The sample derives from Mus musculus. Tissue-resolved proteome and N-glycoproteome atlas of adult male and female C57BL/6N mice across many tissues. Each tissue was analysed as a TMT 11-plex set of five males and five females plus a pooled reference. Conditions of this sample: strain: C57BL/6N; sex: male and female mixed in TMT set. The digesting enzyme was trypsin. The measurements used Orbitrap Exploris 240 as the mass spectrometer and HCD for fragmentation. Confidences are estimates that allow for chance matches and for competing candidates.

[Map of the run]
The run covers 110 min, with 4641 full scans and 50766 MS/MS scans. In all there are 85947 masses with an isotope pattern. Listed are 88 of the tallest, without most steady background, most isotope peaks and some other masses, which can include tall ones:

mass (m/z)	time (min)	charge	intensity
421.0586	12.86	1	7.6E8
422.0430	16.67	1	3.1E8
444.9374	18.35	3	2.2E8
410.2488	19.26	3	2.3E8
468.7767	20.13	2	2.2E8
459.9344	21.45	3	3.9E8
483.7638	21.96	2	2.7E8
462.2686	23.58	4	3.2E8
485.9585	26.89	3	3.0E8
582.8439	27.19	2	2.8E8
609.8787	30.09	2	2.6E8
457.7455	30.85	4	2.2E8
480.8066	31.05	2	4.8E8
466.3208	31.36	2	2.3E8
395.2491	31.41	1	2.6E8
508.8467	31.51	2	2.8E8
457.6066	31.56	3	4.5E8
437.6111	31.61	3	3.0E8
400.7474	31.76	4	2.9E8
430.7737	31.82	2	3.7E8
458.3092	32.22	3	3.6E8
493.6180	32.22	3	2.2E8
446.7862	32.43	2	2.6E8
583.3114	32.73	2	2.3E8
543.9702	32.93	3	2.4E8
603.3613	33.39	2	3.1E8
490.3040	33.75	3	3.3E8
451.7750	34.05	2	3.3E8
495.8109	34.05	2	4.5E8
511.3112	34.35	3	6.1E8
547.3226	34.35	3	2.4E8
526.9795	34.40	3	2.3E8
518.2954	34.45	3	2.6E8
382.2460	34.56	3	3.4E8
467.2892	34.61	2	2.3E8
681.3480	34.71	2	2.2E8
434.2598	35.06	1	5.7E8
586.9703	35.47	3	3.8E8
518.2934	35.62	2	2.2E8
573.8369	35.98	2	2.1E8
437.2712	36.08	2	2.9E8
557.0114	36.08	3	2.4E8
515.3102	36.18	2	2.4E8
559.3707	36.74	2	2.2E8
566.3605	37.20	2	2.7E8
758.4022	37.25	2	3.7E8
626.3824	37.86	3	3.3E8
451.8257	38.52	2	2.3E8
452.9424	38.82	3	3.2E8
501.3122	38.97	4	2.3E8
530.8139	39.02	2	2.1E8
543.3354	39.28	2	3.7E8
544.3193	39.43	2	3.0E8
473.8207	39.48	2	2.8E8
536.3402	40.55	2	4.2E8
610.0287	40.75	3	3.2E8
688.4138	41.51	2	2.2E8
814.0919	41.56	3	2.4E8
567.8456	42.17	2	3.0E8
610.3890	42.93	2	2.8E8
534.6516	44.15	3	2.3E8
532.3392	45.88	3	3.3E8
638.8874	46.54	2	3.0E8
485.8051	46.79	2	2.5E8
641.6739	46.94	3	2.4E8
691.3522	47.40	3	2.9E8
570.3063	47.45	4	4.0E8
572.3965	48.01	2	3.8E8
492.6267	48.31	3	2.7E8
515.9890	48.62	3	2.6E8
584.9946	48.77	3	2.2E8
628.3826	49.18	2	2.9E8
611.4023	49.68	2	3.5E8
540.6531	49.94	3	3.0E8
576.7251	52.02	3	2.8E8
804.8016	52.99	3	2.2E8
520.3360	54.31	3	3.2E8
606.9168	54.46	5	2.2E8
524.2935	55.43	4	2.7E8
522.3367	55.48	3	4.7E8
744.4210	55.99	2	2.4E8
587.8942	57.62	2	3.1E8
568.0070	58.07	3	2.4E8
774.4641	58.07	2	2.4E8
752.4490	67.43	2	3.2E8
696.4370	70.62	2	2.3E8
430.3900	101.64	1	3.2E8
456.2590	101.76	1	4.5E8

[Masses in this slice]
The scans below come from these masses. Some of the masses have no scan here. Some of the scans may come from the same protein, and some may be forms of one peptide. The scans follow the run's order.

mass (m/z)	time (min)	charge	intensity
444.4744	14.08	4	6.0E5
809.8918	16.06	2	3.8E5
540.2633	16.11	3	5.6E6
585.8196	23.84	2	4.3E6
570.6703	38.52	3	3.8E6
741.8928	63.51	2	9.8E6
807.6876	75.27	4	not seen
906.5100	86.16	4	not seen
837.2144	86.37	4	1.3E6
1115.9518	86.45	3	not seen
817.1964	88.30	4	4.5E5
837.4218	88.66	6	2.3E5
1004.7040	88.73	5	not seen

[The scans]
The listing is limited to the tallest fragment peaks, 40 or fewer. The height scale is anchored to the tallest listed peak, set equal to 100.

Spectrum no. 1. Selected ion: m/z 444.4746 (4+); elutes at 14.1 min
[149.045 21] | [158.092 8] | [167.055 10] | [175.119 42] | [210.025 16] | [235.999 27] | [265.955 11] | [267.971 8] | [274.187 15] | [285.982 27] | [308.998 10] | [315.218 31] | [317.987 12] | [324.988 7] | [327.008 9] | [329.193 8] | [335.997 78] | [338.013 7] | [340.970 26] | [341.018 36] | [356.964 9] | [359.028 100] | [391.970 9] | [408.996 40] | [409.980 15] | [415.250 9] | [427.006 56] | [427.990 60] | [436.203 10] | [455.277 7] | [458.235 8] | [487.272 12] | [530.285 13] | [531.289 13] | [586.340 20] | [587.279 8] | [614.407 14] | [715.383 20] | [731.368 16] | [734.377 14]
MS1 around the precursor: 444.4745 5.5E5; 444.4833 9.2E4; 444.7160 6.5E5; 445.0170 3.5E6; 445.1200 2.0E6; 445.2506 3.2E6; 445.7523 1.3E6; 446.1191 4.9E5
Peptide call: RTAEEEDEADPK[TMT6plex]R 75%; or other 25%
Source protein: Ptms protein (Ptms, Q66JR8), if the peptide is right
Fragment matches: y1 +R = 175.119, y3^2 +PK[TMT6plex] = 315.218, y7^2 = 530.285, b3 +RTA = 329.193, b4 +E = 458.235, b5 +E = 587.279, y1-17 = 158.092

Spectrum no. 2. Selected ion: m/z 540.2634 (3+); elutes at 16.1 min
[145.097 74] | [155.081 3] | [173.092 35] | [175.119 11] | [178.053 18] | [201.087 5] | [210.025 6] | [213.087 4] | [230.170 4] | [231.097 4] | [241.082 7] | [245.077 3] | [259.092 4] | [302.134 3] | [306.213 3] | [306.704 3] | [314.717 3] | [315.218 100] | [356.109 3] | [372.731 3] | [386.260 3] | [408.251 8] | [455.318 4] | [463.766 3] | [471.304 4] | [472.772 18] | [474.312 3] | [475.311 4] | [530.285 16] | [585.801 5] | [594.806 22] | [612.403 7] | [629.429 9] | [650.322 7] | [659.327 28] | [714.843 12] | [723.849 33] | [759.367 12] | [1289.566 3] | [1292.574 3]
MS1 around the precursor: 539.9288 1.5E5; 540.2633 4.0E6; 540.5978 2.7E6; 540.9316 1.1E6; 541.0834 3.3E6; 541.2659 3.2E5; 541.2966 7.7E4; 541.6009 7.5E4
Peptide call: TAEEEDEADPK[TMT6plex]R 99%
Source protein: Ptms protein (Ptms, Q66JR8)
Fragment matches: y1 +R = 175.119, y3 +PK[TMT6plex] = 629.429, y3^2 = 315.218, y4^2 +D = 372.731, y5^2 +A = 408.251, y6^2 +E = 472.772, y7^2 +D = 530.285, y8^2 +E = 594.806, y9^2 +E = 659.327, y10^2 +E = 723.849, y11^2 +A = 759.367, b2 +TA = 173.092, b3 +E = 302.134, y3-17 = 612.403, y3-17^2 = 306.704, y6-18^2 = 463.766, y8-18^2 = 585.801, y9-18^2 = 650.322, y10-18^2 = 714.843, b2-18 = 155.081, a2 = 145.097, int. AE = 201.087, int. DP = 213.087, int. EE-28 = 231.097, int. EE-18 = 241.082, int. ED = 245.077, int. EE = 259.092, int. PK[TMT6plex] = 455.318, whole tag = 230.170

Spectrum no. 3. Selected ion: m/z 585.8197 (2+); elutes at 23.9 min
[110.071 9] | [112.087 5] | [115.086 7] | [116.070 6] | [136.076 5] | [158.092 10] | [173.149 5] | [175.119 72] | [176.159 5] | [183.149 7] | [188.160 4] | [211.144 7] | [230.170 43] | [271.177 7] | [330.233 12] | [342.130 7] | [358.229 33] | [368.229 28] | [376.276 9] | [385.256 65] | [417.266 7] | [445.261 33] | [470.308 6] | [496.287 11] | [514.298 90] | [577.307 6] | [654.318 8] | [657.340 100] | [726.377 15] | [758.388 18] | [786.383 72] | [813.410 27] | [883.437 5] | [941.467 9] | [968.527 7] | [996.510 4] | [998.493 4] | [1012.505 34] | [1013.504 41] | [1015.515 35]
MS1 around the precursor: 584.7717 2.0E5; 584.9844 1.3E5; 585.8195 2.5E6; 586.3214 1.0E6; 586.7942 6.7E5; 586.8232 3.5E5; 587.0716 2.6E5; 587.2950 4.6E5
Peptide call: [TMT6plex]-QSPDEPLR 99%
Source protein: TAR DNA-binding protein 43 (Tardbp, Q921F2)
Fragment matches: y1 +R = 175.119, y3 +PL = 385.256, y4 +E = 514.298, y6 +PD = 726.377, y7 +S = 813.410, b1 +[TMT6plex]-Q = 358.229, b2 +S = 445.261, b4 +PD = 657.340, b5 +E = 786.383, b6 +P = 883.437, b7 +L = 996.510, y1-17 = 158.092, y2-17 = 271.177, y3-17 = 368.229, y4-18 = 496.287, a1 = 330.233, a2 = 417.266, a5 = 758.388, a7 = 968.527, p-17^2 = 577.307, int. PL-28 = 183.149, int. PL = 211.144, int. PDE = 342.130, Imm-R-17 = 112.087, whole tag = 230.170

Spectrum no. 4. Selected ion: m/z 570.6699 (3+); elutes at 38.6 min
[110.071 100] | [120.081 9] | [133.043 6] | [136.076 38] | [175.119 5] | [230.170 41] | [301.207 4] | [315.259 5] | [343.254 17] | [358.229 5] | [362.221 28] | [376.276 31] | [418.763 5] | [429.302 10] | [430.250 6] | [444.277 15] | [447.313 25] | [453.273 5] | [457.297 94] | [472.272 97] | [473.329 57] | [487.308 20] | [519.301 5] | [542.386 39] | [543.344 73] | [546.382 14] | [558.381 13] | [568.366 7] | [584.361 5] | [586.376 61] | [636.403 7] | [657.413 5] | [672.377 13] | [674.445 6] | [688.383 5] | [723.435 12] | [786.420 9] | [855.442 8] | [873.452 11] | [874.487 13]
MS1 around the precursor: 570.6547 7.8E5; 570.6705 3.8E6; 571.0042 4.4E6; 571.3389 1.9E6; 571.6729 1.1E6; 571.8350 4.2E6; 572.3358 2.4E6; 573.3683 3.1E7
Peptide call: [TMT6plex]-GISVHISNAEPK[TMT6plex] 98%
Source protein: TAR DNA-binding protein 43 (Tardbp, Q921F2)
Fragment matches: y1 +K[TMT6plex] = 376.276, y2 +P = 473.329, y6 = 874.487, b3 +[TMT6plex]-GIS = 487.308, b4 +V = 586.376, b5 +H = 723.435, b5^2 = 362.221, b6^2 +I = 418.763, b8^2 +SN = 519.301, y3-18 = 584.361, b4-18 = 568.366, b7-18^2 = 453.273, a4 = 558.381, Imm-H = 110.071, whole tag = 230.170

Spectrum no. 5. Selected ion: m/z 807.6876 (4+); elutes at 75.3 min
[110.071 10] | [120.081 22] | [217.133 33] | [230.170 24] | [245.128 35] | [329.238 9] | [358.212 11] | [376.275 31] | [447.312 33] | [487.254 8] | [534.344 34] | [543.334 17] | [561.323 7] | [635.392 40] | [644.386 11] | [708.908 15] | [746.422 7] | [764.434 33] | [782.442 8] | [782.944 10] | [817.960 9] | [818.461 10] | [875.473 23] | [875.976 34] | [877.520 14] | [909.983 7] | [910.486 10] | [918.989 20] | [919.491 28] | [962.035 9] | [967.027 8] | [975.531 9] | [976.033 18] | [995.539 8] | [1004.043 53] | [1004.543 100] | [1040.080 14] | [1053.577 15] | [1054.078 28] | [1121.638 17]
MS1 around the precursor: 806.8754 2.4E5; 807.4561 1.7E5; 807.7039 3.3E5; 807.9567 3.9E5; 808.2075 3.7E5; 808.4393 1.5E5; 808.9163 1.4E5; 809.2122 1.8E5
Peptide call: [TMT6plex]-IGAPGVEEIK[TMT6plex]NNLFFEGVDWEHIR 60%; or [TMT6plex]-YDNSLK[TMT6plex]IVSNASC[Carbamidomethyl]TTNC[Carbamidomethyl]LAPLAK[TMT6plex] 10%; or other 30%
Source protein: Serine/threonine-protein kinase 38 (Stk38, Q91VJ4), if the peptide is right
Fragment matches, assuming the first: Imm-H = 110.071, Imm-F = 120.081, whole tag = 230.170
Looks chimeric with: [TMT6plex]-VVDNTTAK[TMT6plex]EFADSLGVPFLETSAK[TMT6plex]/4 at m/z 807.45, with y1 = 376.275, y2 = 447.312, y3 = 534.344, b3 = 543.334, y4 = 635.392, y5 = 764.434, y6 = 877.520, y8 = 1121.638

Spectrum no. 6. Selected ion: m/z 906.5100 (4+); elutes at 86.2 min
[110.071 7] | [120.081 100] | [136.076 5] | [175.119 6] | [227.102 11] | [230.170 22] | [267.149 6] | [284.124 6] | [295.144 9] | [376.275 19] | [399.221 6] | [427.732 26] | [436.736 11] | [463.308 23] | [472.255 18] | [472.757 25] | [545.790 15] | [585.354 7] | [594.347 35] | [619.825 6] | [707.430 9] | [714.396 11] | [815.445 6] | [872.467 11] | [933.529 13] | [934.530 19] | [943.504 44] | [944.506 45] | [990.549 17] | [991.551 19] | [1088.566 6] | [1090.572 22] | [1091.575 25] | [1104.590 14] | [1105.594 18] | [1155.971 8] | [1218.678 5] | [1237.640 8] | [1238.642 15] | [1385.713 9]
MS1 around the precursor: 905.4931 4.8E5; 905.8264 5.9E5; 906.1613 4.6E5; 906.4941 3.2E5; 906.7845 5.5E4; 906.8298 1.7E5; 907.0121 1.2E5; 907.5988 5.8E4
Peptide call: [TMT6plex]-TTEQDLK[TMT6plex]DYFSTFGEVLMVQVK[TMT6plex]K[TMT6plex] 60%; or other 40%
Source protein: TAR DNA-binding protein 43 (Tardbp, Q921F2), if the peptide is right
Fragment matches: y1 +K[TMT6plex] = 376.275, b12^2 = 944.506, int. GEVL = 399.221, int. LMVQ = 472.255, Imm-F = 120.081, Imm-Y = 136.076, whole tag = 230.170
Looks chimeric with: [TMT6plex]-AVANETGAFFFLINGPEIMSK[TMT6plex]/3 at m/z 905.49, with y2 = 463.308, b4 = 585.354, y3 = 594.347, y4 = 707.430, b5 = 714.396, b6 = 815.445, b7 = 872.467, y6 = 933.529, b8 = 943.504, y7 = 990.549, b9 = 1090.572, y8 = 1104.590, b10 = 1237.640

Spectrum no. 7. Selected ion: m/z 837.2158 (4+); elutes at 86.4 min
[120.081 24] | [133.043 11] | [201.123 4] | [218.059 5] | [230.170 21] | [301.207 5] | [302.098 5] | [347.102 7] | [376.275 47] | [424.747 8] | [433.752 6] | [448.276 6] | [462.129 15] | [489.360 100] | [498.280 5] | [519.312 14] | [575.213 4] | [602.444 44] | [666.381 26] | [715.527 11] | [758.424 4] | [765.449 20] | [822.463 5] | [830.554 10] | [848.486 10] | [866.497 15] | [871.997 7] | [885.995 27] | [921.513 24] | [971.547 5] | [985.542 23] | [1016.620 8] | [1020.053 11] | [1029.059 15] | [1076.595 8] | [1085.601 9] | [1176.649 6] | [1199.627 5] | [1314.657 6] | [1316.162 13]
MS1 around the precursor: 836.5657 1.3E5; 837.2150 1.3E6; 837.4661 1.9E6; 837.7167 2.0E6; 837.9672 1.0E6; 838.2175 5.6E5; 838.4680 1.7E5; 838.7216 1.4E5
Peptide call: [TMT6plex]-AFAFVTFADDK[TMT6plex]VAQSLC[Carbamidomethyl]GEDLIIK[TMT6plex] 99%
Source protein: TAR DNA-binding protein 43 (Tardbp, Q921F2)
Fragment matches: y1 +K[TMT6plex] = 376.275, y2 +I = 489.360, y3 +I = 602.444, y4 +L = 715.527, y5 +D = 830.554, y7 +GE = 1016.620, y8 +C[Carbamidomethyl] = 1176.649, b1 +[TMT6plex]-A = 301.207, b2 +F = 448.276, b3 +A = 519.312, b4 +F = 666.381, b5 +V = 765.449, b6 +T = 866.497, b9 +FAD = 1199.627, b10 +D = 1314.657, b12^2 +K[TMT6plex]V = 885.995, b13^2 +A = 921.513, b14^2 +Q = 985.542, b15^2 +S = 1029.059, b16^2 +L = 1085.601, b20^2 = 1316.162, b6-18 = 848.486, b15-18^2 = 1020.053, b16-18^2 = 1076.595, int. VT = 201.123, int. C[Carbamidomethyl]G = 218.059, int. ADD = 302.098, int. C[Carbamidomethyl]GE = 347.102, int. C[Carbamidomethyl]GED = 462.129, Imm-F = 120.081, Imm-C(cam) = 133.043, whole tag = 230.170

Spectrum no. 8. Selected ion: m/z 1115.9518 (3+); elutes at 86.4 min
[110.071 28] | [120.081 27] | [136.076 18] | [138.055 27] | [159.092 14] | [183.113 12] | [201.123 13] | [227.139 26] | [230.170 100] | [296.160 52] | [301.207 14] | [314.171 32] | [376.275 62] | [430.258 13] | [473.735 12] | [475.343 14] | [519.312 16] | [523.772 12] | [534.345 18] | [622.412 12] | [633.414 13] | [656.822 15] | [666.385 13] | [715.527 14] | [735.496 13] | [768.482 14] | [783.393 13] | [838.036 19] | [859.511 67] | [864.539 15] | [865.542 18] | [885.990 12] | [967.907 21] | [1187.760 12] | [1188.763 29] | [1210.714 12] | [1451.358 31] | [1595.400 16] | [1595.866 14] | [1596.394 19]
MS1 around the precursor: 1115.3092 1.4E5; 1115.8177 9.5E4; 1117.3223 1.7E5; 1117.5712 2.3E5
The same neutral mass as scan 7, at another charge and at about the same time. Shared peaks include that scan's b1, b3, b4, b12^2, y1 and y4.
Peptide call: [TMT6plex]-AFAFVTFADDK[TMT6plex]VAQSLC[Carbamidomethyl]GEDLIIK[TMT6plex] 90%
Source protein: TAR DNA-binding protein 43 (Tardbp, Q921F2)
Fragment matches: y1 +K[TMT6plex] = 376.275, y4 +LII = 715.527, b1 +[TMT6plex]-A = 301.207, b3 +FA = 519.312, b4 +F = 666.385, b12^2 = 885.990, Imm-F = 120.081, whole tag = 230.170

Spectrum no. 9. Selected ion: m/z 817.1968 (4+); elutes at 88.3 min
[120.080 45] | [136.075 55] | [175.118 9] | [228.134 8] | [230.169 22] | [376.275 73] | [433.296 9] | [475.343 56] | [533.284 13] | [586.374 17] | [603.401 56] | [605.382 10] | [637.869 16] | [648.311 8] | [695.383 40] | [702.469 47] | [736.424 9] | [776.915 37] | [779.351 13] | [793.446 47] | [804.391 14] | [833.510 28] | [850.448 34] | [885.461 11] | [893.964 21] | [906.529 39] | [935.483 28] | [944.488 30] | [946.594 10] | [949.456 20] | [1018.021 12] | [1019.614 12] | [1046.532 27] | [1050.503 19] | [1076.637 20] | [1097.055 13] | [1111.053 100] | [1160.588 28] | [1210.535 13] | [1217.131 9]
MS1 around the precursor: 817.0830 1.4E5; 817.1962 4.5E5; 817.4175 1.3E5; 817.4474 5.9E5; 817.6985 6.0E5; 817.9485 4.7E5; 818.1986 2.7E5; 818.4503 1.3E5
Peptide call: [TMT6plex]-TTEQDLK[TMT6plex]DYFSTFGEVLMVQVK[TMT6plex] 99%
Source protein: TAR DNA-binding protein 43 (Tardbp, Q921F2)
Fragment matches: y1 +K[TMT6plex] = 376.275, y2 +V = 475.343, y3 +Q = 603.401, y4 +V = 702.469, y5 +M = 833.510, y6 +L = 946.594, b5 = 804.391, b7^2 +LK[TMT6plex] = 637.869, b8^2 +D = 695.383, b9^2 +Y = 776.915, b10^2 +F = 850.448, b11^2 +S = 893.964, b12^2 +T = 944.488, b13^2 +F = 1018.021, b14^2 +G = 1046.532, b15^2 +E = 1111.053, b16^2 +V = 1160.588, b17^2 +L = 1217.131, y3-17 = 586.374, b12-18^2 = 935.483, int. VQ = 228.134, Imm-F = 120.080, Imm-Y = 136.075, whole tag = 230.169
Looks chimeric with: [TMT6plex]-LVYMGLLGYC[Carbamidomethyl]TGLMDNMLR/3 at m/z 817.08, with y1 = 175.118, y4 = 533.284, b3 = 605.382, y5 = 648.311, b4 = 736.424, y6 = 779.351, b5 = 793.446, b6 = 906.529, y8 = 949.456, b7 = 1019.614, y9 = 1050.503, b8 = 1076.637, y10 = 1210.535

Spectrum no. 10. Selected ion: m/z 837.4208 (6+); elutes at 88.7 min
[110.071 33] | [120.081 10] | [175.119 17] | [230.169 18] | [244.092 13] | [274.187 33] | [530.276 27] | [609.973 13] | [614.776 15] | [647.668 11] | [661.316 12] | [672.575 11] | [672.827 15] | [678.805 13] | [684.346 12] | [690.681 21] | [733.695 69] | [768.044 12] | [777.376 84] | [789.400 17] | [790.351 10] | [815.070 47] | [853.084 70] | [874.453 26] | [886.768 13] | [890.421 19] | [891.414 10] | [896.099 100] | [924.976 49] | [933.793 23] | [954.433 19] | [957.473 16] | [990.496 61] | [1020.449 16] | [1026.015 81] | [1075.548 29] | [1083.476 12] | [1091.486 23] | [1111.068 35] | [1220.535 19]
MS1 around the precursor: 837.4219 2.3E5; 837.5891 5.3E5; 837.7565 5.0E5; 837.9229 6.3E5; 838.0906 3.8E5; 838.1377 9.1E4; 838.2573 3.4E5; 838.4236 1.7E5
Peptide call: [TMT6plex]-GQDMETEAHQNK[TMT6plex]LEEMINELAVAMTAVK[TMT6plex]HEQEYMEVR 99%
Source protein: Transmembrane emp24 domain-containing protein 2 (Tmed2, Q9R0Q3)
Fragment matches: y1 +R = 175.119, y2 +V = 274.187, y7 = 954.433, y8 +E = 1083.476, y9 +H = 1220.535, y10^2 +K[TMT6plex] = 789.400, y12^2 +AV = 874.453, y13^2 +T = 924.976, y14^2 +M = 990.496, y15^2 +A = 1026.015, y15^3 = 684.346, y16^2 +V = 1075.548, y17^2 +A = 1111.068, b3 +[TMT6plex]-GQD = 530.276, b4 +M = 661.316, b6 +ET = 891.414, b7 +E = 1020.449, b8 +A = 1091.486, b9^2 +H = 614.776, b10^2 +Q = 678.805, b12^3 +NK[TMT6plex] = 609.973, b13^3 +L = 647.668, b14^3 +E = 690.681, b15^3 +E = 733.695, b16^3 +M = 777.376, b17^3 +I = 815.070, b18^3 +N = 853.084, b19^3 +E = 896.099, b20^3 +L = 933.793, b21^3 +A = 957.473, int. QD = 244.092, Imm-H = 110.071, whole tag = 230.169

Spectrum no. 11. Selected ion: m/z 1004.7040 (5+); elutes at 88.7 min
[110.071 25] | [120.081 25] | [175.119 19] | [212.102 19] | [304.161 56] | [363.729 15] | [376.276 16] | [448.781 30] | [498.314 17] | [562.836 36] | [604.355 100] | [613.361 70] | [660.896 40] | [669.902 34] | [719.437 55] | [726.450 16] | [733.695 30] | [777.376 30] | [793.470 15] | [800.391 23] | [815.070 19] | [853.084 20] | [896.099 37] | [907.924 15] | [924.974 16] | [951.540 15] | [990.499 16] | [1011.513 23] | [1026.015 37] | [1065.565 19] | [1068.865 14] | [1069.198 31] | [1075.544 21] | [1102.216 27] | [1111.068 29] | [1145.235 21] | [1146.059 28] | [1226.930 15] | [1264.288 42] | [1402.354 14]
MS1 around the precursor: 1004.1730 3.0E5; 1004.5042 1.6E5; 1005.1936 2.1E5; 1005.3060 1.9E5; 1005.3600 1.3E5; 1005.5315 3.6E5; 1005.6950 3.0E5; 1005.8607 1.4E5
Same neutral mass as scan 10, at another charge and at about the same time. The peaks in common include scan 10's b18^3, b19^3, y1, y13^2, y14^2, y15^2, y16^2 and y17^2.
Peptide call: [TMT6plex]-GQDMETEAHQNK[TMT6plex]LEEMINELAVAMTAVK[TMT6plex]HEQEYMEVR 90%
Source protein: Transmembrane emp24 domain-containing protein 2 (Tmed2, Q9R0Q3)
Fragment matches: y1 +R = 175.119, y13^2 = 924.974, y14^2 +M = 990.499, y15^2 +A = 1026.015, y16^2 +V = 1075.544, y17^2 +A = 1111.068, b15^3 = 733.695, b16^3 +M = 777.376, b17^3 +I = 815.070, b18^3 +N = 853.084, b19^3 +E = 896.099, Imm-H = 110.071

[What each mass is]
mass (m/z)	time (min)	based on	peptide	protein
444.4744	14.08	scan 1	RTAEEEDEADPK[TMT6plex]R (uncertain)	Ptms, if the peptide is right
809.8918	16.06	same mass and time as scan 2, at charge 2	TAEEEDEADPK[TMT6plex]R	Ptms
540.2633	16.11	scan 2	TAEEEDEADPK[TMT6plex]R	Ptms
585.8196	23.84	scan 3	[TMT6plex]-QSPDEPLR	Tardbp
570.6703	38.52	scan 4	[TMT6plex]-GISVHISNAEPK[TMT6plex]	Tardbp
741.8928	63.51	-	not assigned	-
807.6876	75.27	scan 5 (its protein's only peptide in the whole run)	[TMT6plex]-IGAPGVEEIK[TMT6plex]NNLFFEGVDWEHIR (uncertain)	Stk38, if the peptide is right (rests on one peptide)
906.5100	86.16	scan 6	[TMT6plex]-TTEQDLK[TMT6plex]DYFSTFGEVLMVQVK[TMT6plex]K[TMT6plex] (uncertain)	Tardbp, if the peptide is right
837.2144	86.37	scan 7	[TMT6plex]-AFAFVTFADDK[TMT6plex]VAQSLC[Carbamidomethyl]GEDLIIK[TMT6plex]	Tardbp
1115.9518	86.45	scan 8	[TMT6plex]-AFAFVTFADDK[TMT6plex]VAQSLC[Carbamidomethyl]GEDLIIK[TMT6plex]	Tardbp
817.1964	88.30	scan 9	[TMT6plex]-TTEQDLK[TMT6plex]DYFSTFGEVLMVQVK[TMT6plex]	Tardbp
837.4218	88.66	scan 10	[TMT6plex]-GQDMETEAHQNK[TMT6plex]LEEMINELAVAMTAVK[TMT6plex]HEQEYMEVR	Tmed2
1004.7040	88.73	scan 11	[TMT6plex]-GQDMETEAHQNK[TMT6plex]LEEMINELAVAMTAVK[TMT6plex]HEQEYMEVR	Tmed2

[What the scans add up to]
- Scans 3, 4, 7, 8 and 9: 4 peptides of TAR DNA-binding protein 43 (Tardbp, Q921F2). These scans cover residues 115-136, 182-189 and 228-263 of its 414 residues. Scan 6 may belong here too.